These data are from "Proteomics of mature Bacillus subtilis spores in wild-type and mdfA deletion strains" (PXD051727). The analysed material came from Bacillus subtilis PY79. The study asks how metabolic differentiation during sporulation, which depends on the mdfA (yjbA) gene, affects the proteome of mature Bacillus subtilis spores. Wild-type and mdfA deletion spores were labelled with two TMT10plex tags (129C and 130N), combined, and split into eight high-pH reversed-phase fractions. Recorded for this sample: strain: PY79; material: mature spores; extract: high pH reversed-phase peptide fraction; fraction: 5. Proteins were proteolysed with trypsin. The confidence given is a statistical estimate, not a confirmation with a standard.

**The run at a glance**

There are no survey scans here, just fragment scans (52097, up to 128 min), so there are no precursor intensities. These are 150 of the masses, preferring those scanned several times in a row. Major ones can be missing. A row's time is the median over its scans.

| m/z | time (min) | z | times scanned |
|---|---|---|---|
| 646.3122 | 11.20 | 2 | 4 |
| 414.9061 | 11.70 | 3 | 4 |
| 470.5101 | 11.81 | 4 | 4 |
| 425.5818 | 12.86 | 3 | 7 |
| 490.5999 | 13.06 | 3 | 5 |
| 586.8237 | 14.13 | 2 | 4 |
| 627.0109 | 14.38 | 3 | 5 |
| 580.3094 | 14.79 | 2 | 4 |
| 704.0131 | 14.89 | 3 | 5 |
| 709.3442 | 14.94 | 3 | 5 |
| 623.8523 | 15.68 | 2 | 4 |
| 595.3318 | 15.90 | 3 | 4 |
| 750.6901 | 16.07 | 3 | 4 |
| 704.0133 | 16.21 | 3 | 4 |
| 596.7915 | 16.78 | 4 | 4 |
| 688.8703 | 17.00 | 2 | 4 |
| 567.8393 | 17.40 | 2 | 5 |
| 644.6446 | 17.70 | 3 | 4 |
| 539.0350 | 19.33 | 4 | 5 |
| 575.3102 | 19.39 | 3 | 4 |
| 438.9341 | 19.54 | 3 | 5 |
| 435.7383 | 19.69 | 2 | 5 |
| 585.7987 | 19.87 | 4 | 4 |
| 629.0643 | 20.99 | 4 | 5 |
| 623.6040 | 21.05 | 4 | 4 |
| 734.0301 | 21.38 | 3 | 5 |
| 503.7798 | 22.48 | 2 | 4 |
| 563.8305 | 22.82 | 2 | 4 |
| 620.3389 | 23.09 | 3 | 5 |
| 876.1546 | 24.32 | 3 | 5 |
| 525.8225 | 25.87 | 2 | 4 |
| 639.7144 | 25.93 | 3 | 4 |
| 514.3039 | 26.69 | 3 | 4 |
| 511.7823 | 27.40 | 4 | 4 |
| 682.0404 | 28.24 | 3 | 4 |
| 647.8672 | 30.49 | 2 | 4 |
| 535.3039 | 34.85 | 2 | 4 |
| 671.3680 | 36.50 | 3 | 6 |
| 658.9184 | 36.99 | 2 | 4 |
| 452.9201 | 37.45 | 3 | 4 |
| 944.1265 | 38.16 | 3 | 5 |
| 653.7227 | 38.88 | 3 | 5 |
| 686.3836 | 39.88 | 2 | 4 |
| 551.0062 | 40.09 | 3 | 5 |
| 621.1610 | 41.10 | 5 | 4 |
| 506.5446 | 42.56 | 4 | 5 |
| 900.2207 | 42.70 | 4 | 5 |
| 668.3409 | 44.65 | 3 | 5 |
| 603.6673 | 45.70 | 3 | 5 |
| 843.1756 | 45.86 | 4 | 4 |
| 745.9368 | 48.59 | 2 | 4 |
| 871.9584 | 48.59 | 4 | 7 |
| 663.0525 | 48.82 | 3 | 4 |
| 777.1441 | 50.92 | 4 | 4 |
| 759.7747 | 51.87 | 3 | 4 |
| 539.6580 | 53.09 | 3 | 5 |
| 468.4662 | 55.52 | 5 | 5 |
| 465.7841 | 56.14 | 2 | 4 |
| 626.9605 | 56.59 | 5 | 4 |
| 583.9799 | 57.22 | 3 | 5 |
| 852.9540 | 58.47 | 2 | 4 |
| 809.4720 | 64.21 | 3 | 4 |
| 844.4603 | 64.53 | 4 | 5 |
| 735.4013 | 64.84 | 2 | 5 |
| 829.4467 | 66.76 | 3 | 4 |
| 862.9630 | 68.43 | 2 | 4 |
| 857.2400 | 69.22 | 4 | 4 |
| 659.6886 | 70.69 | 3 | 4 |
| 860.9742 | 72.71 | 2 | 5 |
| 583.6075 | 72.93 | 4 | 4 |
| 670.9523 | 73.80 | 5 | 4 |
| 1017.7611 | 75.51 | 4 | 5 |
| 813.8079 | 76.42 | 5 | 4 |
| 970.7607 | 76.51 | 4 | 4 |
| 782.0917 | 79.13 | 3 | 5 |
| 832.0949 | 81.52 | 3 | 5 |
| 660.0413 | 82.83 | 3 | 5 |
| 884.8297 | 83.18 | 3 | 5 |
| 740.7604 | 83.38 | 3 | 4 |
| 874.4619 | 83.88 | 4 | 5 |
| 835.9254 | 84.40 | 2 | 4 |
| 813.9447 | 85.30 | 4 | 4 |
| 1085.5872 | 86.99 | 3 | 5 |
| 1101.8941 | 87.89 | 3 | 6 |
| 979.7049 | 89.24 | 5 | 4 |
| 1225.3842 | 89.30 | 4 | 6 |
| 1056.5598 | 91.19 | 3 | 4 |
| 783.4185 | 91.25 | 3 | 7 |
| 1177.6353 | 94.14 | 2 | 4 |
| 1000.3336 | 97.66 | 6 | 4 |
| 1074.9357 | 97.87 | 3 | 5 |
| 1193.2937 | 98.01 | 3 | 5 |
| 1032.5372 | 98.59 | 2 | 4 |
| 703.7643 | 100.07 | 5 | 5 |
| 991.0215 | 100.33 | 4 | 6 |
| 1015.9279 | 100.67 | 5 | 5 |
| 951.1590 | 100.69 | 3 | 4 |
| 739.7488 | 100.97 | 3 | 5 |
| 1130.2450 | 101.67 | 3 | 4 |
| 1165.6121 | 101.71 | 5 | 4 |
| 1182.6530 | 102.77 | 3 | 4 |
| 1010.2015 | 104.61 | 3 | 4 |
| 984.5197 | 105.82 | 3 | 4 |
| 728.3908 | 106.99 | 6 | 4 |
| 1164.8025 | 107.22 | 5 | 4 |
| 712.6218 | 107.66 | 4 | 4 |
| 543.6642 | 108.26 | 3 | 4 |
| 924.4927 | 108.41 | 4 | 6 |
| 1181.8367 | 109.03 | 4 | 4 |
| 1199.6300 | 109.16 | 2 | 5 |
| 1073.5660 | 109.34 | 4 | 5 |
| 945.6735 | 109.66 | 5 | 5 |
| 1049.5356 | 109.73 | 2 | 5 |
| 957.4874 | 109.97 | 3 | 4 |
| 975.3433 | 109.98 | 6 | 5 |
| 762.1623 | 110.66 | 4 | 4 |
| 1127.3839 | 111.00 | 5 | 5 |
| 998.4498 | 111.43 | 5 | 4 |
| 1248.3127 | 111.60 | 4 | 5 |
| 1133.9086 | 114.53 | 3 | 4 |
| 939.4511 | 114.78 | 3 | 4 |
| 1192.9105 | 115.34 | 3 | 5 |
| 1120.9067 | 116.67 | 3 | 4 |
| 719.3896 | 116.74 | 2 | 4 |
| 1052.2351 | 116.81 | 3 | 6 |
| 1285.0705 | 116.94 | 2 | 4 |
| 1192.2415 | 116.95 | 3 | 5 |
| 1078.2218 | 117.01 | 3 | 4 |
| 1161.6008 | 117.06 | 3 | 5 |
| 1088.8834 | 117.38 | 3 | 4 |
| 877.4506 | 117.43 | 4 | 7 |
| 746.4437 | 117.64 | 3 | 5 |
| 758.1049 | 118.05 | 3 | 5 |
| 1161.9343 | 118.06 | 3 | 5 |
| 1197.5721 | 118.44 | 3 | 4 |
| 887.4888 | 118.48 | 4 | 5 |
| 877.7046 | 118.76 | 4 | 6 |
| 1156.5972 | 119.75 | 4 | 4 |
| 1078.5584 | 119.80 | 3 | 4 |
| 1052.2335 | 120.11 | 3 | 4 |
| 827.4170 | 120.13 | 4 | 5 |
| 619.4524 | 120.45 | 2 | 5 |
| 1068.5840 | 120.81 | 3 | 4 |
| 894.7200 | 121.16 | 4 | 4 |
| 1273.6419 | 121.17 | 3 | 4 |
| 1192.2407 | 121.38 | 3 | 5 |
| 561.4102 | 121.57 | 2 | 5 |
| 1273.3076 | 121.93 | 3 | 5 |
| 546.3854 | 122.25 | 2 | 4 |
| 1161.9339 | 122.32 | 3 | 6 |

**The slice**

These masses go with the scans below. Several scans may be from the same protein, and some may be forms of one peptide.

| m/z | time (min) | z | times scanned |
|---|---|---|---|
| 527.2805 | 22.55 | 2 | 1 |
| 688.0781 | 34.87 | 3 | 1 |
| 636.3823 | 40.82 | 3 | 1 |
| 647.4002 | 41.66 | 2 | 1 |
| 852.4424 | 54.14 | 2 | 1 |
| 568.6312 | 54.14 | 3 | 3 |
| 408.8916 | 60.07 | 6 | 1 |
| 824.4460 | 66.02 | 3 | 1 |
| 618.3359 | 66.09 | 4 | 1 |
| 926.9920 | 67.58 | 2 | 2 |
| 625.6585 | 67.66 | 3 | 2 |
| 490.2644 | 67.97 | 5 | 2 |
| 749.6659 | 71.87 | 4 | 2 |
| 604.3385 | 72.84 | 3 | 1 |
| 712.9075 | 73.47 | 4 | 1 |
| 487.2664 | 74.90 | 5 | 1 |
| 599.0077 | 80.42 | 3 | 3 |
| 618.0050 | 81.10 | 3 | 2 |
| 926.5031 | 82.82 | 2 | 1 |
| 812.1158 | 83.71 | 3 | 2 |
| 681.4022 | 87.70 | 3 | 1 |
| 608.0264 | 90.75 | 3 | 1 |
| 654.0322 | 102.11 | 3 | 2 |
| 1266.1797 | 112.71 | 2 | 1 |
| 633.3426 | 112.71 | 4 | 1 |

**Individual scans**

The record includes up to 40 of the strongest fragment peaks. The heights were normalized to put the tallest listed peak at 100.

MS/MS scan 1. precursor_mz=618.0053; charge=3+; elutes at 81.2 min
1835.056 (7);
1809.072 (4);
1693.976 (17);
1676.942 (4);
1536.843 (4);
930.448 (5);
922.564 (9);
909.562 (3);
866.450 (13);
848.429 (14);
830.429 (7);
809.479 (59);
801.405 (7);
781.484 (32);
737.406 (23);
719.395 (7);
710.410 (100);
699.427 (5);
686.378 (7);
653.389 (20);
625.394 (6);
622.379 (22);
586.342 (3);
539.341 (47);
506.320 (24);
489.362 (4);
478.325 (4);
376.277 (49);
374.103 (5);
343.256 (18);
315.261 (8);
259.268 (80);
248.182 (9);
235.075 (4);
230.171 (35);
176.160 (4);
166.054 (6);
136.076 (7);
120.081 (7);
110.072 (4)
Assignments:
mz,ion
120.081,imm(F)
136.076,imm(Y)
230.171,whole tag
315.261,a(1)
343.256,b(1)
376.277,y(1)
478.325,a(2)
506.320,b(2)
539.341,y(2)
622.379,y(3)-CH4SO
625.394,a(3)
653.389,b(3)
686.378,y(3)
710.410,b(4)
737.406,y(4)-CH4SO
781.484,a(5)
801.405,y(4)
809.479,b(5)
866.450,y(5)-CH4SO
922.564,b(6)
930.448,y(5)
Plausible peptides: {"[+229.1629]-LYFGVIEN[+0.9840]M[+15.9949]YK[+229.1629]": 0.99}
From: Uncharacterized zinc protease YmfH (ymfH, O31766)

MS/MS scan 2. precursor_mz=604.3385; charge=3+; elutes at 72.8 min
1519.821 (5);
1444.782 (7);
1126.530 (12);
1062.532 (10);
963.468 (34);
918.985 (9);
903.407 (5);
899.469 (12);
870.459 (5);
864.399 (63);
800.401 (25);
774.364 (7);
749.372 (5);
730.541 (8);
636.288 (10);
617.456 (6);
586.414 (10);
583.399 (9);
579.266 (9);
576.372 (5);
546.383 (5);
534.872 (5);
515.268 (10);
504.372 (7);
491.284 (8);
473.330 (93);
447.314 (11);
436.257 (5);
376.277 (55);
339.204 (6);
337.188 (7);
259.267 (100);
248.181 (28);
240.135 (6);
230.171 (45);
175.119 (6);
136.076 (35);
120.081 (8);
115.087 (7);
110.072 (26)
Assignments:
mz,ion
136.076,imm(Y)
230.171,whole tag
376.277,y(1)
473.330,y(2)
515.268,b(3)-CH4SO
579.266,b(3)
586.414,y(3)
636.288,b(4)
749.372,b(5)
800.401,b(6)-CH4SO
864.399,b(6)
899.469,b(7)-CH4SO
963.468,b(7)
1062.532,b(8)-CH4SO
1126.530,b(8)
Plausible peptides: {"[+229.1629]-M[+15.9949]SN[+0.9840]GLDVYVLPK[+229.1629]": 0.98}
From: Uncharacterized zinc protease YmfH (ymfH, O31766)

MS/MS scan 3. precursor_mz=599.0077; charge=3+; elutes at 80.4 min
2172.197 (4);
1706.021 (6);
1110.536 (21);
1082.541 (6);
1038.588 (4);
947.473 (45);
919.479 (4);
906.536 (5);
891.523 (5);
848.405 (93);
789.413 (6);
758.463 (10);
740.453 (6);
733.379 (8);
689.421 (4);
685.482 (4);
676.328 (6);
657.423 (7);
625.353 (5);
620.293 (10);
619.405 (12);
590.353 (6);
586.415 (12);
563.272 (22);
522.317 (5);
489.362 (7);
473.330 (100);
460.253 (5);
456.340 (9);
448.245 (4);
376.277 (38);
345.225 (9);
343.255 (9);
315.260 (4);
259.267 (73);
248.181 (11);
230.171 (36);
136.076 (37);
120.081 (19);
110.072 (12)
Compared with scan 2, this peptide measures about 15.99 Da lighter. Shared peaks include scan 2's y(1), y(2) and y(3). Moved by the same mass: scan 2's b(3) to 563.272, b(4) to 620.293, b(5) to 733.379, b(6) to 848.405, b(7) to 947.473.
Assignments:
mz,ion
136.076,imm(Y)
230.171,whole tag
376.277,y(1)
448.245,b(2)
473.330,y(2)
563.272,b(3)
586.415,y(3)
620.293,b(4)
685.482,y(4)
733.379,b(5)
848.405,b(6)
919.479,a(7)
947.473,b(7)
1082.541,a(8)
1110.536,b(8)
Plausible peptides: {"[+229.1629]-MSN[+0.9840]GLDVYVLPK[+229.1629]": 0.99}
From: Uncharacterized zinc protease YmfH (ymfH, O31766)

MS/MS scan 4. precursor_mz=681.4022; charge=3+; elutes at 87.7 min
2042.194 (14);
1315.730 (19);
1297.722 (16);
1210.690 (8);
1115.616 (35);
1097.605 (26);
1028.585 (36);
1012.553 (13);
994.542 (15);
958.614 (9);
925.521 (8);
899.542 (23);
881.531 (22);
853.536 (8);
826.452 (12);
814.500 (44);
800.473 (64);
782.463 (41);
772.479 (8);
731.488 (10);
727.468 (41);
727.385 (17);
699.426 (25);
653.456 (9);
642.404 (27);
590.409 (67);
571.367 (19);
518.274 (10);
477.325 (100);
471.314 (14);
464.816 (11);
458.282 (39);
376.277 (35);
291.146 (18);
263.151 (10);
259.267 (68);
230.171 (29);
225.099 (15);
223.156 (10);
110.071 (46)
Assignments:
mz,ion
110.071,imm(H)
225.099,internal SH
230.171,whole tag
376.277,y(1)
458.282,b(2)
477.325,y(2)
571.367,b(3)
590.409,y(3)
642.404,b(4)
699.426,b(5)
727.468,y(4)
772.479,a(6)
782.463,b(6)-H2O
800.473,b(6)
814.500,y(5)
881.531,b(7)-H2O
899.542,b(7)
1028.585,b(8)
1097.605,b(9)-H2O
1115.616,b(9)
1210.690,b(10)-H2O
1297.722,b(11)-H2O
1315.730,b(11)
2042.194,precursor
Plausible peptides: {"[+229.1629]-IDIAGTVESISHITK[+229.1629]": 0.99}
From: Uncharacterized zinc protease YmfH (ymfH, O31766)

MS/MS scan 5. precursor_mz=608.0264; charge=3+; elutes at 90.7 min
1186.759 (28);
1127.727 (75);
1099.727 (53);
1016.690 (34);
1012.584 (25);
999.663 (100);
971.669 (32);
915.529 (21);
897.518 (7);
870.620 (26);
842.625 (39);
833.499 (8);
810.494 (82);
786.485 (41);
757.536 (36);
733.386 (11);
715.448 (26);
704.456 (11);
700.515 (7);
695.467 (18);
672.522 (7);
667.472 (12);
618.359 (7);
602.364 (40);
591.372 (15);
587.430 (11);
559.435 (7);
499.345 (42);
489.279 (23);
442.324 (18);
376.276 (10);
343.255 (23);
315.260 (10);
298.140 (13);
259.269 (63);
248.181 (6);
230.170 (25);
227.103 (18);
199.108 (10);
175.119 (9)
Assignments:
mz,ion
175.119,y(1)
230.170,whole tag
298.140,internal PEA
315.260,a(1)
343.255,b(1)
442.324,b(2)
489.279,y(4)
499.345,b(3)
602.364,y(5)
667.472,a(5)
695.467,b(5)
715.448,y(6)
786.485,y(7)
810.494,b(6)
897.518,y(8)-H2O
915.529,y(8)
1012.584,y(9)
Plausible peptides: {"[+229.1629]-IVGPVDPEAIISQVR": 0.99}
From: Uncharacterized zinc protease YmfH (ymfH, O31766)

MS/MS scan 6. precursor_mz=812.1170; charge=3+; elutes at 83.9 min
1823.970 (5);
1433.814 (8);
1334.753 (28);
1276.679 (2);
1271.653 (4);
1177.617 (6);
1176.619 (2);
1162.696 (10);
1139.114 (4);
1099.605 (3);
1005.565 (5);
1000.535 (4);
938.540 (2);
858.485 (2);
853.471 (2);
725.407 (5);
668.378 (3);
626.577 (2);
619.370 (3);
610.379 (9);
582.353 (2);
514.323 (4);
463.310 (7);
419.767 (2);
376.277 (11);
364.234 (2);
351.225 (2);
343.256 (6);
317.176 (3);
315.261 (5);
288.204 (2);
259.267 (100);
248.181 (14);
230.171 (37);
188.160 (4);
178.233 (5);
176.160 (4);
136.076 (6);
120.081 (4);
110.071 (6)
Assignments:
mz,ion
120.081,imm(F)
230.171,whole tag
315.261,a(1)
343.256,b(1)
376.277,y(1)
463.310,y(2)
610.379,y(3)
619.370,b(3)
725.407,y(4)
853.471,y(5)
1000.535,y(6)
1099.605,y(7)
1162.696,b(6)
1271.653,y(9)
1334.753,b(8)
1433.814,b(9)
1823.970,b(12)
Plausible peptides: {"[+229.1629]-LFEK[+229.1629]ADGDVFQDFSK[+229.1629] selected as M+1": 0.99}
From: Uncharacterized zinc protease YmfH (ymfH, O31766)

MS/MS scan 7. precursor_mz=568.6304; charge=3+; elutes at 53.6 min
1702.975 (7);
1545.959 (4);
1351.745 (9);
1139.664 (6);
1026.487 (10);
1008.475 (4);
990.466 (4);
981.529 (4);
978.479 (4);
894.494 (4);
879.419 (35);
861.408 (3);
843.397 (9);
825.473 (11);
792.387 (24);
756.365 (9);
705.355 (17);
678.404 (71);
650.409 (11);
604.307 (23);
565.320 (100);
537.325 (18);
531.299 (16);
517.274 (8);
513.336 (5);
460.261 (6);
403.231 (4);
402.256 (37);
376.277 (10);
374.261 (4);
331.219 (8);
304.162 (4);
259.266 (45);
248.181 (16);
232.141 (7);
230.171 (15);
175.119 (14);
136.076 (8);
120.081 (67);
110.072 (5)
Assignments:
mz,ion
120.081,imm(F)
136.076,imm(Y)
175.119,y(1)
230.171,whole tag
304.162,y(2)
331.219,b(1)
374.261,a(2)
402.256,b(2)
403.231,y(3)
517.274,y(4)
537.325,a(3)
565.320,b(3)
604.307,y(5)
650.409,a(4)
678.404,b(4)
705.355,y(6)
792.387,y(7)
825.473,b(5)
861.408,y(8)-H2O
879.419,y(8)
894.494,b(6)-H2O
981.529,b(7)-H2O
1008.475,y(9)-H2O
1026.487,y(9)
Plausible peptides: {"[+229.1629]-TAYLFSSTSNVER": 0.99}
From: Uncharacterized zinc protease YmfH (ymfH, O31766)

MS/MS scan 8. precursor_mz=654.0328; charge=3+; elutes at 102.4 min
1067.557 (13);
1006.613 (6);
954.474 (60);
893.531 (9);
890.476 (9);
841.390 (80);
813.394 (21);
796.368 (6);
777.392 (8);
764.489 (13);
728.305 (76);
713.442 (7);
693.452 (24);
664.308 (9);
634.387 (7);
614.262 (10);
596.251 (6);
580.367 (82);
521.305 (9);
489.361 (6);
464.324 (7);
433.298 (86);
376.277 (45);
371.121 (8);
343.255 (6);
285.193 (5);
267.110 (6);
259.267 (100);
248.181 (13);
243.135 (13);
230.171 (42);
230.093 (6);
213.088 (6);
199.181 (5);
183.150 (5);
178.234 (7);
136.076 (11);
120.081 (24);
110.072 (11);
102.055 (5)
Assignments:
mz,ion
102.055,imm(E)
110.072,imm(H)
120.081,imm(F)
230.171,whole tag
243.135,internal EL
267.110,b(2)
376.277,y(1)
433.298,y(2)
580.367,y(3)
596.251,b(5)-H2O
614.262,b(5)
664.308,b(6)-CH4SO
693.452,y(4)
728.305,b(6)
764.489,y(5)
777.392,b(7)-CH4SO
813.394,a(7)
841.390,b(7)
890.476,b(8)-CH4SO
893.531,y(6)
954.474,b(8)
1006.613,y(7)
1067.557,b(9)
Plausible peptides: {"HELSM[+15.9949]NLLLEALFGK[+229.1629]": 0.99}
From: Uncharacterized zinc protease YmfH (ymfH, O31766)

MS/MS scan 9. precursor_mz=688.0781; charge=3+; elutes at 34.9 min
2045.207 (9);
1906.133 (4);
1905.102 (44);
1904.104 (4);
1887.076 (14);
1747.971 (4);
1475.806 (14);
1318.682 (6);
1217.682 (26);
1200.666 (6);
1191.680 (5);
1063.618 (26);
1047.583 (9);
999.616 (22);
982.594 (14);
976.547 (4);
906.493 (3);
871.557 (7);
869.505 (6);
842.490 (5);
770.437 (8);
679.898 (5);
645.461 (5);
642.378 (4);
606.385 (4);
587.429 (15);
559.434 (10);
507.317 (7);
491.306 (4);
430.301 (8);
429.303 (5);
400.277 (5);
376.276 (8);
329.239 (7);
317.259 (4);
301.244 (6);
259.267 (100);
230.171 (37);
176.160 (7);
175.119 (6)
Assignments:
mz,ion
175.119,y(1)
230.171,whole tag
491.306,y(6)-H2O^2
559.434,a(1)
587.429,b(1)
645.461,y(3)
871.557,y(5)
982.594,y(6)-NH3
999.616,y(6)
1063.618,b(5)
1191.680,b(6)
1475.806,y(10)
Plausible peptides: {"[+229.1629]-K[+229.1629]PYTDQPEIK[+229.1629]R": 0.99}
From: Uncharacterized zinc protease YmfH (ymfH, O31766)

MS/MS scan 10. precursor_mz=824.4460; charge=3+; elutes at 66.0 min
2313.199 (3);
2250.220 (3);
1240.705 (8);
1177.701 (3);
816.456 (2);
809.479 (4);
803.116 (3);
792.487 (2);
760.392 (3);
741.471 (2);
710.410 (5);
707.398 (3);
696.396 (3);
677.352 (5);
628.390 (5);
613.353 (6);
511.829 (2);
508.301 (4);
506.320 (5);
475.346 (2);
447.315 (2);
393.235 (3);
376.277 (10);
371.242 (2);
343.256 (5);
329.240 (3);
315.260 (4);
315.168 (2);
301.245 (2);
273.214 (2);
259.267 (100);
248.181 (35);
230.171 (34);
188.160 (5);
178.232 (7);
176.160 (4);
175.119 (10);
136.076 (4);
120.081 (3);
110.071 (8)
Assignments:
mz,ion
110.071,imm(H)
120.081,imm(F)
136.076,imm(Y)
175.119,y(1)
230.171,whole tag
315.260,a(1)
343.256,b(1)
371.242,y(3)
506.320,b(2)
508.301,y(4)
710.410,b(4)
809.479,b(5)
1240.705,y(8)-CH4SO
Plausible peptides: {"[+229.1629]-LYFGVIEN[+0.9840]M[+15.9949]YK[+229.1629]EHPVR selected as M+1": 0.70, "[+229.1629]-LYFGVIENM[+15.9949]YK[+229.1629]EHPVR selected as M+2": 0.15}
From: Uncharacterized zinc protease YmfH (ymfH, O31766)

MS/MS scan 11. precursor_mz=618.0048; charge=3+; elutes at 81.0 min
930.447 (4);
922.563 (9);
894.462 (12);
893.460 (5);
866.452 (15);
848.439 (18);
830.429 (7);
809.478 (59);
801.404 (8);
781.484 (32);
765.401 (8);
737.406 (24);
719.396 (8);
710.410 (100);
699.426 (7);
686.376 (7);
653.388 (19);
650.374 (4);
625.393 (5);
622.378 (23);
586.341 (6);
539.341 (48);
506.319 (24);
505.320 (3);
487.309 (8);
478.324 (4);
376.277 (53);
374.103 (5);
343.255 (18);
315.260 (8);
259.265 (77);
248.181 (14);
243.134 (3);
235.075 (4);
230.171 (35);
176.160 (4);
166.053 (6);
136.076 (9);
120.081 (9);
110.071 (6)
The same precursor as scan 1 and at about the same time. Shared peaks include scan 1's b(4), b(5), b(6), y(1), y(2), y(3), y(4) and y(5).
Assignments:
mz,ion
120.081,imm(F)
136.076,imm(Y)
230.171,whole tag
243.134,internal IE
315.260,a(1)
343.255,b(1)
376.277,y(1)
478.324,a(2)
506.319,b(2)
539.341,y(2)
622.378,y(3)-CH4SO
625.393,a(3)
653.388,b(3)
686.376,y(3)
710.410,b(4)
737.406,y(4)-CH4SO
781.484,a(5)
801.404,y(4)
809.478,b(5)
866.452,y(5)-CH4SO
922.563,b(6)
930.447,y(5)
Plausible peptides: {"[+229.1629]-LYFGVIEN[+0.9840]M[+15.9949]YK[+229.1629]": 0.99}
From: Uncharacterized zinc protease YmfH (ymfH, O31766)

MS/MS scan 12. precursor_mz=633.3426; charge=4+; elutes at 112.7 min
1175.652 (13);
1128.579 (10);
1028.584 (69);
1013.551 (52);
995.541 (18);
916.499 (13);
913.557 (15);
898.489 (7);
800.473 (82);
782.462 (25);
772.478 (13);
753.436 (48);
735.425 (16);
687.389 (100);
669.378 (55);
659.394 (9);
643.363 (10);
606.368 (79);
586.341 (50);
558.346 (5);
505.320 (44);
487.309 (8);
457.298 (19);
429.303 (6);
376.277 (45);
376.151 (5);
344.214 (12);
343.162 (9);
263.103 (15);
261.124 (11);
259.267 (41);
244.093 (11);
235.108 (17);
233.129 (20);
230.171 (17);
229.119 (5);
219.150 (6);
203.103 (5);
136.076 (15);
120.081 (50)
Assignments:
mz,ion
120.081,imm(F)
136.076,imm(Y)
229.119,internal ID
230.171,whole tag
233.129,internal PY-CO
235.108,internal DF-CO
244.093,internal QD
261.124,internal PY
263.103,internal DF
343.162,internal VQD
344.214,b(1)
376.151,internal DPY
376.277,y(1)
429.303,a(2)
457.298,b(2)
487.309,y(2)-H2O
505.320,y(2)
558.346,a(3)
586.341,b(3)
606.368,y(3)
659.394,a(4)
669.378,b(4)-H2O
687.389,b(4)
735.425,y(4)-H2O
753.436,y(4)
772.478,a(5)
782.462,b(5)-H2O
800.473,b(5)
898.489,y(5)-H2O
913.557,b(6)
916.499,y(5)
995.541,y(6)-H2O
1013.551,y(6)
1028.584,b(7)
1128.579,y(7)
1175.652,b(8)
Plausible peptides: {"[+229.1629]-NLETLIDFVQDPYFTEK[+229.1629]": 0.99}
From: Uncharacterized zinc protease YmfH (ymfH, O31766)

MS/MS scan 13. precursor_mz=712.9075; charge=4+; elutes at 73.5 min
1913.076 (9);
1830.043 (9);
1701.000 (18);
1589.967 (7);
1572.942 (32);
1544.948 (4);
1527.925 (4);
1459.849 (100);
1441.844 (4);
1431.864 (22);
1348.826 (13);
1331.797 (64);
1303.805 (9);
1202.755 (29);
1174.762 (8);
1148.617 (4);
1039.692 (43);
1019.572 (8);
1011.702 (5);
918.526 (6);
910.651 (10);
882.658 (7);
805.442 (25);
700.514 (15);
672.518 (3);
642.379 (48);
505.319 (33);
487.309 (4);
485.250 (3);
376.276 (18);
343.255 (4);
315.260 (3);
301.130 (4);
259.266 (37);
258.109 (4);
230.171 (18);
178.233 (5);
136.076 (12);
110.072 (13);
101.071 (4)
Assignments:
mz,ion
101.071,imm(Q)
110.072,imm(H)
136.076,imm(Y)
230.171,whole tag
258.109,internal EQ
301.130,internal YH
315.260,a(1)
343.255,b(1)
376.276,y(1)
487.309,y(2)-H2O
505.319,y(2)
642.379,y(3)
672.518,a(2)
700.514,b(2)
805.442,y(4)
882.658,a(4)
910.651,b(4)
918.526,y(5)
1011.702,a(5)
1019.572,y(6)
1039.692,b(5)
1148.617,y(7)
1174.762,a(6)
1202.755,b(6)
1303.805,a(7)
1331.797,b(7)
1431.864,a(8)
1441.844,b(8)-H2O
1459.849,b(8)
1544.948,a(9)
1572.942,b(9)
1701.000,b(10)
1830.043,b(11)
1913.076,b(12)-H2O
Plausible peptides: {"[+229.1629]-IK[+229.1629]PIEYEQLQETLYHEK[+229.1629]": 0.99}
From: Uncharacterized zinc protease YmfH (ymfH, O31766)

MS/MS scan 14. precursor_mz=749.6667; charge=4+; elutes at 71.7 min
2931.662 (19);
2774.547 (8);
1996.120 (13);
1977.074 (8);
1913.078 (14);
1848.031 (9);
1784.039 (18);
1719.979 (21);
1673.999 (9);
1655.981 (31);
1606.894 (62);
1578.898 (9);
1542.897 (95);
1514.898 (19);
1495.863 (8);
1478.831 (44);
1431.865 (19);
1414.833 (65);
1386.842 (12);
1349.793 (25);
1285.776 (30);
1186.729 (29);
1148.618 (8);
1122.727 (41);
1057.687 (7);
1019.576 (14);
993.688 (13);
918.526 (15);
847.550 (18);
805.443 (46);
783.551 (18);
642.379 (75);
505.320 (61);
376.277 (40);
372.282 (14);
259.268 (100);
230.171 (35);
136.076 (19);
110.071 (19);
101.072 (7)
Compared with scan 13, this peptide measures about 147.04 Da heavier. Recurring here: scan 13's y(1), y(2), y(3), y(4), y(5), y(6) and y(7). Moved by the same mass: that scan's b(2) to 847.550 (b(3) here), b(4) to 1057.687 (b(5) here), b(5) to 1186.729 (b(6) here), b(6) to 1349.793 (b(7) here), b(7) to 1478.831 (b(8) here).
Assignments:
mz,ion
101.072,imm(Q)
110.071,imm(H)
136.076,imm(Y)
230.171,whole tag
376.277,y(1)
505.320,y(2)
642.379,y(3)
783.551,b(3)-CH4SO
805.443,y(4)
847.550,b(3)
918.526,y(5)
993.688,b(5)-CH4SO
1019.576,y(6)
1057.687,b(5)
1122.727,b(6)-CH4SO
1148.618,y(7)
1186.729,b(6)
1349.793,b(7)
1414.833,b(8)-CH4SO
1478.831,b(8)
1542.897,b(9)-CH4SO
1578.898,a(9)
1606.894,b(9)
1655.981,b(10)-CH4SO
1719.979,b(10)
1784.039,b(11)-CH4SO
1848.031,b(11)
1913.078,b(12)-CH4SO
1977.074,b(12)
Plausible peptides: {"[+229.1629]-M[+15.9949]IK[+229.1629]PIEYEQLQETLYHEK[+229.1629]": 0.99}
From: Uncharacterized zinc protease YmfH (ymfH, O31766)

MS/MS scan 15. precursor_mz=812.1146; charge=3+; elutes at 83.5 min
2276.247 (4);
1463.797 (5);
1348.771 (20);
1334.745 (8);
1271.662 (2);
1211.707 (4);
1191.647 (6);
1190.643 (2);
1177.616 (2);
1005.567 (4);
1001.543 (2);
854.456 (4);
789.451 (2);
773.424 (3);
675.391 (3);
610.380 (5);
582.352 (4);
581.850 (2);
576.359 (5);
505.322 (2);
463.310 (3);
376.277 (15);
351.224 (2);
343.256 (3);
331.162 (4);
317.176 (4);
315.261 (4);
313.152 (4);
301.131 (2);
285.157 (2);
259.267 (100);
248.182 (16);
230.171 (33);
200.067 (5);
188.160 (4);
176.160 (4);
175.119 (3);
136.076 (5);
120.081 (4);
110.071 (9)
Assignments:
mz,ion
120.081,imm(F)
230.171,whole tag
315.261,a(1)
343.256,b(1)
376.277,y(1)
463.310,y(2)
581.850,b(6)^2
582.352,b(6)^2+i
610.380,y(3)
1271.662,y(9)
1334.745,b(8)
Plausible peptides: {"[+229.1629]-LFEK[+229.1629]ADGDVFQDFSK[+229.1629] selected as M+1": 0.85}
From: Uncharacterized zinc protease YmfH (ymfH, O31766)

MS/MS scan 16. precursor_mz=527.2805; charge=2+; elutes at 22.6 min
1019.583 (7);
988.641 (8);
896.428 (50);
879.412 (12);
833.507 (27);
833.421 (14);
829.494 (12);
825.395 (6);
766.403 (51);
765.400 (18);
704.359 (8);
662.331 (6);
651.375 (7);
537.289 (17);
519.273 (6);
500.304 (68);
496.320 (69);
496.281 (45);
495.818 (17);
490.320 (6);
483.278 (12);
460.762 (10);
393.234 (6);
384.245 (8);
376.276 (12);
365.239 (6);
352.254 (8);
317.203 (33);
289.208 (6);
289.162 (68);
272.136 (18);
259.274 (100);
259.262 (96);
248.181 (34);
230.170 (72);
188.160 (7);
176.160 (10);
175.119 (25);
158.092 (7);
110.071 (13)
Assignments:
mz,ion
158.092,y(1)-NH3
175.119,y(1)
230.170,whole tag
272.136,y(2)-NH3
289.162,y(2)
365.239,a(1)
393.234,b(1)
519.273,b(3)-H2O
537.289,b(3)
765.400,b(5)
Plausible peptides: {"[+229.1629]-YGSIDNR": 0.95}
From: Uncharacterized zinc protease YmfH (ymfH, O31766)

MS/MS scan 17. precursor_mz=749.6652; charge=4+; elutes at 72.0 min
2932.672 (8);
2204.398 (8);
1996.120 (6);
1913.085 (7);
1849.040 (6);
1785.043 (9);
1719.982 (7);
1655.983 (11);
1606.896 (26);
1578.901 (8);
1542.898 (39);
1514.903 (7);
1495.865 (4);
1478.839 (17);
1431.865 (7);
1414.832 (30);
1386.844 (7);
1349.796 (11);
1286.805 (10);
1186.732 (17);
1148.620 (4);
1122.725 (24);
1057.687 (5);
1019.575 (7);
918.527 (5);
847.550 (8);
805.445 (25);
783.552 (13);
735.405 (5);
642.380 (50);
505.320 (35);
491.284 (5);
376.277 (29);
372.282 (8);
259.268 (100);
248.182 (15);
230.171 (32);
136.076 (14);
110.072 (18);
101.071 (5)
The same precursor as scan 14 and at about the same time. Shared peaks include scan 14's b(10), y(1), y(2), y(3), y(4), y(5), y(6) and y(7).
Assignments:
mz,ion
101.071,imm(Q)
110.072,imm(H)
136.076,imm(Y)
230.171,whole tag
376.277,y(1)
505.320,y(2)
642.380,y(3)
783.552,b(3)-CH4SO
805.445,y(4)
847.550,b(3)
918.527,y(5)
1019.575,y(6)
1057.687,b(5)
1148.620,y(7)
1186.732,b(6)
1349.796,b(7)
1414.832,b(8)-CH4SO
1478.839,b(8)
1542.898,b(9)-CH4SO
1578.901,a(9)
1606.896,b(9)
1655.983,b(10)-CH4SO
1719.982,b(10)
1913.085,b(12)-CH4SO
Plausible peptides: {"[+229.1629]-M[+15.9949]IK[+229.1629]PIEYEQLQETLYHEK[+229.1629]": 0.99}
From: Uncharacterized zinc protease YmfH (ymfH, O31766)

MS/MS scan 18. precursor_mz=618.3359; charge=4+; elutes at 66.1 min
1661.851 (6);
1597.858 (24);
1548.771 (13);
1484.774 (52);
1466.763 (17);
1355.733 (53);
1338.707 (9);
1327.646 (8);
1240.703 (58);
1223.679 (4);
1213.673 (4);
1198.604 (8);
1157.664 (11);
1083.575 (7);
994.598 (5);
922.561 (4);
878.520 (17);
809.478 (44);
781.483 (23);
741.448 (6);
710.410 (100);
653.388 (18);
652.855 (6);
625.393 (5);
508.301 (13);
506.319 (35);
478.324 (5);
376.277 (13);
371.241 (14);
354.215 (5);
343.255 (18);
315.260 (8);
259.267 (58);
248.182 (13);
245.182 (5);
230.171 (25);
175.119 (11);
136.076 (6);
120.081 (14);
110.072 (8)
Relative to scan 1, this peptide measures about 618.32 Da heavier. Recurring here: that scan's b(1), b(2), b(3), b(4), b(5) and b(6). Shifted by that mass: that scan's y(1) to 994.598 (y(6) here), y(2) to 1157.664 (y(7) here), y(5) to 1548.771 (y(10) here).
Assignments:
mz,ion
110.072,imm(H)
120.081,imm(F)
136.076,imm(Y)
175.119,y(1)
230.171,whole tag
315.260,a(1)
343.255,b(1)
354.215,y(3)-NH3
371.241,y(3)
478.324,a(2)
506.319,b(2)
508.301,y(4)
625.393,a(3)
652.855,y(8)^2
653.388,b(3)
710.410,b(4)
781.483,a(5)
809.478,b(5)
922.561,b(6)
994.598,y(6)
1157.664,y(7)
1240.703,y(8)-CH4SO
1355.733,y(9)-CH4SO
1484.774,y(10)-CH4SO
1548.771,y(10)
1597.858,y(11)-CH4SO
1661.851,y(11)
Plausible peptides: {"[+229.1629]-LYFGVIEN[+0.9840]M[+15.9949]YK[+229.1629]EHPVR": 0.95}
From: Uncharacterized zinc protease YmfH (ymfH, O31766)

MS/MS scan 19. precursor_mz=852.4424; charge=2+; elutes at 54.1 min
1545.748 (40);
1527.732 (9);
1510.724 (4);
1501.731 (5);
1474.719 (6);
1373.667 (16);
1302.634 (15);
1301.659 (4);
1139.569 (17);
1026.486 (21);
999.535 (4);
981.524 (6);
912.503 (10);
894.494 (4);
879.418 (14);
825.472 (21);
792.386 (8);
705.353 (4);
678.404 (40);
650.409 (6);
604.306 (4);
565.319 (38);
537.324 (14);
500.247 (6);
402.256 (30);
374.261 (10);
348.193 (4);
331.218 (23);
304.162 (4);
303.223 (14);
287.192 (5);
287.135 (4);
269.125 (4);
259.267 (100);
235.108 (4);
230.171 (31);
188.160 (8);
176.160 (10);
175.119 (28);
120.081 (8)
The same neutral mass as scan 7, at another charge. Recurring here: that scan's b(5), y(1), y(2), y(5), y(6), y(7), y(8) and y(9).
Assignments:
mz,ion
120.081,imm(F)
175.119,y(1)
230.171,whole tag
235.108,internal AY
287.135,y(2)-NH3
303.223,a(1)
304.162,y(2)
331.218,b(1)
348.193,internal AYL
374.261,a(2)
402.256,b(2)
500.247,y(4)-NH3
537.324,a(3)
565.319,b(3)
604.306,y(5)
650.409,a(4)
678.404,b(4)
705.353,y(6)
792.386,y(7)
825.472,b(5)
879.418,y(8)
894.494,b(6)-H2O
912.503,b(6)
981.524,b(7)-H2O
999.535,b(7)
1026.486,y(9)
1139.569,y(10)
1301.659,b(10)
1302.634,y(11)
1373.667,y(12)
Plausible peptides: {"[+229.1629]-TAYLFSSTSNVER": 0.99}
From: Uncharacterized zinc protease YmfH (ymfH, O31766)

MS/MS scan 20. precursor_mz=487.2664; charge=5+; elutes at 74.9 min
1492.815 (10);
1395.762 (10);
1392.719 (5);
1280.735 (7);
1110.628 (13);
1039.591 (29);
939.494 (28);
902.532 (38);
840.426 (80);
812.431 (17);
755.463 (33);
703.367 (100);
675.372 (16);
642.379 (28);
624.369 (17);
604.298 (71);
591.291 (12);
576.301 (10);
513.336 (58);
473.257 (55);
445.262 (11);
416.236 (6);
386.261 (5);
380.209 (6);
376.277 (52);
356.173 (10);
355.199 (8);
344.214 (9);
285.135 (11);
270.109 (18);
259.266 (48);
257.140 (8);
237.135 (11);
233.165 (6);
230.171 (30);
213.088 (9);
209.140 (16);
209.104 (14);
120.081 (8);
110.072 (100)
Assignments: none made
Plausible peptides: no reliable match

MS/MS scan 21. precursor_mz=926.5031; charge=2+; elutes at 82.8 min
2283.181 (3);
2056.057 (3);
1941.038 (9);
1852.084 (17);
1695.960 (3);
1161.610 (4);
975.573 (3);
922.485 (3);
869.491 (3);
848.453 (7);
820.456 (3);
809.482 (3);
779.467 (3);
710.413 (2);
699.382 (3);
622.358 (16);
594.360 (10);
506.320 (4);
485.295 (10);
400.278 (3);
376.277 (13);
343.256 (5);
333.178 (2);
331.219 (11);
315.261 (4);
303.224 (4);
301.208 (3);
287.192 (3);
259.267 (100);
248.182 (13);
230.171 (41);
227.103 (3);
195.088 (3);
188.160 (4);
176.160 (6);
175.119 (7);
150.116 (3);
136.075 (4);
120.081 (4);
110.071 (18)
Assignments:
mz,ion
120.081,imm(F)
136.075,imm(Y)
230.171,whole tag
315.261,a(1)
343.256,b(1)
376.277,y(1)
506.320,b(2)
710.413,b(4)
809.482,b(5)
Plausible peptides: {"[+229.1629]-LYFGVIEN[+0.9840]M[+15.9949]YK[+229.1629]": 0.45, "[+229.1629]-LYFGVIENM[+15.9949]YK[+229.1629] selected as M+1": 0.05}
From: Uncharacterized zinc protease YmfH (ymfH, O31766), if the peptide is right

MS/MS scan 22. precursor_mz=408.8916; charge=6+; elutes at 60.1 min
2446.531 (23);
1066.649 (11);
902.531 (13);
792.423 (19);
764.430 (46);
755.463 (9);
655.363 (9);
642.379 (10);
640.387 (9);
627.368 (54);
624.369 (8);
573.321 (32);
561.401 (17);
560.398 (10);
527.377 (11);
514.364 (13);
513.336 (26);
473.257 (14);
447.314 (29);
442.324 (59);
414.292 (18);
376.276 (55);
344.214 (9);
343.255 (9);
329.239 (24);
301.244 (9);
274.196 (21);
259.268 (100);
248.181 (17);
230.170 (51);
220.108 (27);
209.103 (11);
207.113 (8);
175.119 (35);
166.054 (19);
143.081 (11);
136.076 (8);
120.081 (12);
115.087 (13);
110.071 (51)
Assignments:
mz,ion
110.071,imm(H)
120.081,imm(F)
230.170,whole tag
344.214,b(1)
376.276,y(1)
473.257,b(2)
513.336,y(2)
624.369,y(3)-H2O
642.379,y(3)
655.363,b(4)-CH4SO
755.463,y(4)
792.423,b(5)-CH4SO
902.531,y(5)
Plausible peptides: {"[+229.1629]-NEM[+15.9949]VHVPDGIAHFLEHK[+229.1629] selected as M+1": 0.90}
From: Uncharacterized zinc protease YmfH (ymfH, O31766)

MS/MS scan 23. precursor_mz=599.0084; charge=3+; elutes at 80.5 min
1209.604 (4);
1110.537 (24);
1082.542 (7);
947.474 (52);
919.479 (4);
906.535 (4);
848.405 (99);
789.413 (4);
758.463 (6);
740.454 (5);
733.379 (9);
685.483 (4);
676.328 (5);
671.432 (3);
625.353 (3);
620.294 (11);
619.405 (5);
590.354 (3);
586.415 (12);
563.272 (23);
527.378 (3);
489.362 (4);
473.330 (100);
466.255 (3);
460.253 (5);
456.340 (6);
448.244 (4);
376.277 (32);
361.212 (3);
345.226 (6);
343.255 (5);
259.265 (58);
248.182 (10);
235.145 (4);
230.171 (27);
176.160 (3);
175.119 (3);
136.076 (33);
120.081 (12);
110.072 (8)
The same precursor as scan 3 and at about the same time. Shared peaks include scan 3's b(5), b(6), b(7), b(8), y(1), y(2), y(3) and y(4).
Assignments:
mz,ion
136.076,imm(Y)
230.171,whole tag
361.212,b(1)
376.277,y(1)
448.244,b(2)
473.330,y(2)
563.272,b(3)
586.415,y(3)
620.294,b(4)
685.483,y(4)
733.379,b(5)
848.405,b(6)
919.479,a(7)
947.474,b(7)
1082.542,a(8)
1110.537,b(8)
1209.604,b(9)
Plausible peptides: {"[+229.1629]-MSN[+0.9840]GLDVYVLPK[+229.1629]": 0.99}
From: Uncharacterized zinc protease YmfH (ymfH, O31766)

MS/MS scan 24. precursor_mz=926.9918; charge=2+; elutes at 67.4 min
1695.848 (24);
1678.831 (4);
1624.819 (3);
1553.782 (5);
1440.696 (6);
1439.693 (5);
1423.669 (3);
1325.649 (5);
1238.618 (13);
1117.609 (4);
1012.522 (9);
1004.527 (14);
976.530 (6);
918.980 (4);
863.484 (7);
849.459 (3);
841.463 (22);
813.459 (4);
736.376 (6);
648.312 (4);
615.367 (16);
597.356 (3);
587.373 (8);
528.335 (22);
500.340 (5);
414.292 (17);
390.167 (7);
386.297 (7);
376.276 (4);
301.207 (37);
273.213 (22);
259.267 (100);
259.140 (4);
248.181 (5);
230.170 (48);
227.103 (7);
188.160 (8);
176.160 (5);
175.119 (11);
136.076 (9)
Assignments:
mz,ion
136.076,imm(Y)
175.119,y(1)
227.103,internal PE
230.170,whole tag
259.140,y(2)-NH3
273.213,a(1)
301.207,b(1)
386.297,a(2)
390.167,internal PEY
414.292,b(2)
500.340,a(3)
528.335,b(3)
587.373,a(4)
597.356,b(4)-H2O
615.367,b(4)
648.312,y(5)-NH3
736.376,y(6)
841.463,b(6)
849.459,y(7)
976.530,a(7)
1004.527,b(7)
1012.522,y(8)
1117.609,b(8)
1238.618,y(10)
1325.649,y(11)
1439.693,y(12)
1440.696,y(12)+i
Plausible peptides: {"[+229.1629]-ALNSPEYIANQFTR": 0.99}
From: Uncharacterized zinc protease YmfH (ymfH, O31766)

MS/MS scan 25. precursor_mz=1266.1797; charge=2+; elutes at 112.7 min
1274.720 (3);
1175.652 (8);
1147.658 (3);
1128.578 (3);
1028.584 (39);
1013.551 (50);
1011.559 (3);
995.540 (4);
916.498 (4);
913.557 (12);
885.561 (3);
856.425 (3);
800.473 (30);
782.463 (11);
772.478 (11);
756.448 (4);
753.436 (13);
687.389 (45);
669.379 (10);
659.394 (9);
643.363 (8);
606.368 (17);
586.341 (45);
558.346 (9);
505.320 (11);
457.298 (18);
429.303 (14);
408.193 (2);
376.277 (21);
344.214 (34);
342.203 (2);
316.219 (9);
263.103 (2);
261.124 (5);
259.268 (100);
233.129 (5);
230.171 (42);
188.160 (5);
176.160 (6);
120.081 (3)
Assignments:
mz,ion
120.081,imm(F)
230.171,whole tag
233.129,internal PY-CO
261.124,internal PY
263.103,internal DF
316.219,a(1)
342.203,internal LID
344.214,b(1)
376.277,y(1)
408.193,internal PYF
429.303,a(2)
457.298,b(2)
505.320,y(2)
558.346,a(3)
586.341,b(3)
606.368,y(3)
659.394,a(4)
669.379,b(4)-H2O
687.389,b(4)
753.436,y(4)
772.478,a(5)
782.463,b(5)-H2O
800.473,b(5)
885.561,a(6)
913.557,b(6)
916.498,y(5)
995.540,y(6)-H2O
1011.559,b(7)-NH3
1013.551,y(6)
1028.584,b(7)
1128.578,y(7)
1147.658,a(8)
1175.652,b(8)
1274.720,b(9)
Plausible peptides: {"[+229.1629]-NLETLIDFVQDPYFTEK[+229.1629] selected as M+1": 0.99}
From: Uncharacterized zinc protease YmfH (ymfH, O31766)

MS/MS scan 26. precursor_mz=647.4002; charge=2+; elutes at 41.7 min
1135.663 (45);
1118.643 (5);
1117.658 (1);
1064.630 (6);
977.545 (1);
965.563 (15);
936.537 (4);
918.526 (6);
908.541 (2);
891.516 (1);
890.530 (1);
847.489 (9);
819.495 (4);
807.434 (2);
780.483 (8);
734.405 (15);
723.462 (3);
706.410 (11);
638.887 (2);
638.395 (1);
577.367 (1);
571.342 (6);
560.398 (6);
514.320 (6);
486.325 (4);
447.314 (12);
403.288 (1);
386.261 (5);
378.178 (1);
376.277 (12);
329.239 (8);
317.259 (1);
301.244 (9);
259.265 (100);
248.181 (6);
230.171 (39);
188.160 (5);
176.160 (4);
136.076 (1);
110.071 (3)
Assignments:
mz,ion
136.076,imm(Y)
230.171,whole tag
301.244,a(1)
329.239,b(1)
376.277,y(1)
386.261,b(2)
447.314,y(2)
486.325,a(3)
514.320,b(3)
560.398,y(3)
571.342,b(4)
638.395,precursor-H2O^2
638.887,precursor-NH3^2
706.410,a(5)
723.462,y(4)
734.405,b(5)
780.483,y(5)
819.495,a(6)
847.489,b(6)
890.530,a(7)
891.516,y(6)-NH3
908.541,y(6)
918.526,b(7)
965.563,y(7)
Plausible peptides: {"[+229.1629]-VGQGYIAK[+229.1629]": 0.99}
From: Sensory transduction protein BceR (bceR, O34951)

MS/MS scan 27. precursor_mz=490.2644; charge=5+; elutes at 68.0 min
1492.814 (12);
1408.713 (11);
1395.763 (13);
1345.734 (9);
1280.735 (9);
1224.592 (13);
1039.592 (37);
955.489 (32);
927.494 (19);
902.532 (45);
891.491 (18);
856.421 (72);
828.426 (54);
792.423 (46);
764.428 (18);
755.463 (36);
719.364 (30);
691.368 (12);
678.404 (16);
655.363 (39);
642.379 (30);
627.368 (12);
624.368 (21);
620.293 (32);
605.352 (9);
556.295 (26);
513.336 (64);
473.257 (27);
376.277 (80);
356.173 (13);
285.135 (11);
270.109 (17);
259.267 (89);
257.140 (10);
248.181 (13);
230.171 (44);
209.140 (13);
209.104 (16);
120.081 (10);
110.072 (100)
Assignments:
mz,ion
110.072,imm(H)
120.081,imm(F)
209.104,internal AH
230.171,whole tag
257.140,internal HF-CO
270.109,internal PDG
285.135,internal HF
356.173,internal AHF
376.277,y(1)
473.257,b(2)
513.336,y(2)
556.295,b(3)-CH4SO
620.293,b(3)
624.368,y(3)-H2O
642.379,y(3)
655.363,b(4)-CH4SO
691.368,a(4)
719.364,b(4)
755.463,y(4)
792.423,b(5)-CH4SO
828.426,a(5)
856.421,b(5)
891.491,b(6)-CH4SO
902.532,y(5)
927.494,a(6)
955.489,b(6)
1039.592,y(6)
1224.592,b(9)
1280.735,y(9)
1395.763,y(10)
1408.713,b(11)
1492.814,y(11)
Plausible peptides: {"[+229.1629]-NEM[+15.9949]VHVPDGIAHFLEHK[+229.1629]": 0.99}
From: Uncharacterized zinc protease YmfH (ymfH, O31766)

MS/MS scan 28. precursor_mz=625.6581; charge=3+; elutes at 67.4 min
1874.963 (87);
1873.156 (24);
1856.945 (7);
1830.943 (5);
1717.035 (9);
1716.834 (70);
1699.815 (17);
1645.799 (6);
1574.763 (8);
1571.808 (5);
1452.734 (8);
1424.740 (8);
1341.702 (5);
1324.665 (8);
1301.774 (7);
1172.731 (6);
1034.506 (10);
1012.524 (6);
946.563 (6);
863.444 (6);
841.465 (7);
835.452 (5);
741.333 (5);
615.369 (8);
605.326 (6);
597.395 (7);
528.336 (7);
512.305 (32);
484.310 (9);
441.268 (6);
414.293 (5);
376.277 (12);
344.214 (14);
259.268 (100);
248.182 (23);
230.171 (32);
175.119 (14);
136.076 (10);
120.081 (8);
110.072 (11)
Assignments:
mz,ion
120.081,imm(F)
136.076,imm(Y)
175.119,y(1)
230.171,whole tag
414.293,b(2)
528.336,b(3)
615.369,b(4)
835.452,a(6)
863.444,b(6)
1012.524,y(8)
1324.665,b(10)
1424.740,a(11)
1452.734,b(11)
1574.763,y(13)
1874.963,precursor
Plausible peptides: {"[+229.1629]-ALNSPEYIANQFTR, carrying a sodium ion in place of a proton (+21.982 Da) at an undetermined site": 0.40}
From: Uncharacterized zinc protease YmfH (ymfH, O31766), if the peptide is right

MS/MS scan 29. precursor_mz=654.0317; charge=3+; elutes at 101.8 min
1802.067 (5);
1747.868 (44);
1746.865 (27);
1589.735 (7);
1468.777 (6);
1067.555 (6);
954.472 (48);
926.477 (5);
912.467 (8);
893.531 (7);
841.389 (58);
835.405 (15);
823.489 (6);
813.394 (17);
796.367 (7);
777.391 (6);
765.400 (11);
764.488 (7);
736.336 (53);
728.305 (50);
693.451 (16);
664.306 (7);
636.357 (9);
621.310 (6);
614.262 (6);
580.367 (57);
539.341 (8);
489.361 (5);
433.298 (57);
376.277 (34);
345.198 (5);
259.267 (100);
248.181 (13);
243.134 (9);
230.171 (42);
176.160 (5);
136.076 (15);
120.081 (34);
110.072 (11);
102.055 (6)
Same precursor as scan 8. Shared peaks include that scan's b(8), b(9), y(1), y(2), y(3), y(4), y(5) and y(6).
Assignments:
mz,ion
102.055,imm(E)
110.072,imm(H)
120.081,imm(F)
230.171,whole tag
243.134,internal EL
376.277,y(1)
433.298,y(2)
580.367,y(3)
614.262,b(5)
664.306,b(6)-CH4SO
693.451,y(4)
728.305,b(6)
764.488,y(5)
777.391,b(7)-CH4SO
813.394,a(7)
841.389,b(7)
893.531,y(6)
926.477,a(8)
954.472,b(8)
1067.555,b(9)
Plausible peptides: {"HELSM[+15.9949]NLLLEALFGK[+229.1629]": 0.98}
From: Uncharacterized zinc protease YmfH (ymfH, O31766)

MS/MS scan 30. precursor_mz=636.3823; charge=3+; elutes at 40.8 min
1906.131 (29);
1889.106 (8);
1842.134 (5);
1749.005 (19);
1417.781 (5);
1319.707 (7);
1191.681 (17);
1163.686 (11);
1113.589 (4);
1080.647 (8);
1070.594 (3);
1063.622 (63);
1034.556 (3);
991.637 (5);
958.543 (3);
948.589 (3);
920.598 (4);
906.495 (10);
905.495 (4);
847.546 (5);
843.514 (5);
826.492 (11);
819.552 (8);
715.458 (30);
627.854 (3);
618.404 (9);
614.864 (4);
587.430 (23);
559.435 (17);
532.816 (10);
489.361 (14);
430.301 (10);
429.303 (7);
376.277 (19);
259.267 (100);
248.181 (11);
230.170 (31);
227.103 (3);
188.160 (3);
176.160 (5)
Assignments:
mz,ion
227.103,internal PE
230.170,whole tag
376.277,y(1)
489.361,y(2)
559.435,a(1)
587.430,b(1)
618.404,y(3)
715.458,y(4)
819.552,a(3)
826.492,y(5)-NH3
843.514,y(5)
847.546,b(3)
920.598,a(4)
948.589,b(4)
958.543,y(6)
1063.622,b(5)
1163.686,a(6)
1191.681,b(6)
1319.707,y(9)
1417.781,b(8)
1906.131,precursor
Plausible peptides: {"[+229.1629]-K[+229.1629]PYTDQPEIK[+229.1629] selected as M+1": 0.99}
From: Uncharacterized zinc protease YmfH (ymfH, O31766)

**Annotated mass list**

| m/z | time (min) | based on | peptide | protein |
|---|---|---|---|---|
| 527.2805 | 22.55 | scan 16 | [+229.1629]-YGSIDNR | ymfH |
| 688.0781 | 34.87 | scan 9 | [+229.1629]-K[+229.1629]PYTDQPEIK[+229.1629]R | ymfH |
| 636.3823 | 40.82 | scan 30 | [+229.1629]-K[+229.1629]PYTDQPEIK[+229.1629] selected as M+1 | ymfH |
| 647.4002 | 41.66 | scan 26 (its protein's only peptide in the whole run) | [+229.1629]-VGQGYIAK[+229.1629] | bceR (rests on one peptide) |
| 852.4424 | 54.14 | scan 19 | [+229.1629]-TAYLFSSTSNVER | ymfH |
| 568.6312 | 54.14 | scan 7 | [+229.1629]-TAYLFSSTSNVER | ymfH |
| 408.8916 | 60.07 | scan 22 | [+229.1629]-NEM[+15.9949]VHVPDGIAHFLEHK[+229.1629] selected as M+1 | ymfH |
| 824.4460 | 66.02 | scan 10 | [+229.1629]-LYFGVIEN[+0.9840]M[+15.9949]YK[+229.1629]EHPVR selected as M+1 (uncertain) | ymfH |
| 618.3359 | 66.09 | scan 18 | [+229.1629]-LYFGVIEN[+0.9840]M[+15.9949]YK[+229.1629]EHPVR | ymfH |
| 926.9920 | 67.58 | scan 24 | [+229.1629]-ALNSPEYIANQFTR | ymfH |
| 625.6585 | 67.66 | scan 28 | [+229.1629]-ALNSPEYIANQFTR plus a sodium ion in place of a proton (+21.982 Da), site not determined (only a guess) | ymfH, if the peptide is right |
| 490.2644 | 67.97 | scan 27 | [+229.1629]-NEM[+15.9949]VHVPDGIAHFLEHK[+229.1629] | ymfH |
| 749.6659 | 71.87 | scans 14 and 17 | [+229.1629]-M[+15.9949]IK[+229.1629]PIEYEQLQETLYHEK[+229.1629] | ymfH |
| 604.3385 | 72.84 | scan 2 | [+229.1629]-M[+15.9949]SN[+0.9840]GLDVYVLPK[+229.1629] | ymfH |
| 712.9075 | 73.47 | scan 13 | [+229.1629]-IK[+229.1629]PIEYEQLQETLYHEK[+229.1629] | ymfH |
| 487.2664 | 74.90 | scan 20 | unlabelled | - |
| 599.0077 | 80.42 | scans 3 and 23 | [+229.1629]-MSN[+0.9840]GLDVYVLPK[+229.1629] | ymfH |
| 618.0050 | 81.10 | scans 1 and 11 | [+229.1629]-LYFGVIEN[+0.9840]M[+15.9949]YK[+229.1629] | ymfH |
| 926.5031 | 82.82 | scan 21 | [+229.1629]-LYFGVIEN[+0.9840]M[+15.9949]YK[+229.1629] (only a guess) | ymfH, if the peptide is right |
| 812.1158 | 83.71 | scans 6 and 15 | [+229.1629]-LFEK[+229.1629]ADGDVFQDFSK[+229.1629] selected as M+1 | ymfH |
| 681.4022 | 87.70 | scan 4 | [+229.1629]-IDIAGTVESISHITK[+229.1629] | ymfH |
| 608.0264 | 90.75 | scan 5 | [+229.1629]-IVGPVDPEAIISQVR | ymfH |
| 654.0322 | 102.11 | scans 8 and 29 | HELSM[+15.9949]NLLLEALFGK[+229.1629] | ymfH |
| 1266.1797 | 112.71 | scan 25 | [+229.1629]-NLETLIDFVQDPYFTEK[+229.1629] selected as M+1 | ymfH |
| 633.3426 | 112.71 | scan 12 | [+229.1629]-NLETLIDFVQDPYFTEK[+229.1629] | ymfH |

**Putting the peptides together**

- Scans 1, 2, 3, 4, 5, 6, 7, 8, 9, 10, 11, 12, 13, 14, 15, 16, 17, 18, 19, 22, 23, 24, 25, 27, 29 and 30: 16 peptides of Uncharacterized zinc protease YmfH (ymfH, O31766). These scans cover residues 1-30, 44-50, 57-88, 102-131, 155-185, 205-219, 225-235, 279-293 and 370-383 of its 428 residues. Scans 21 and 28 may belong here too.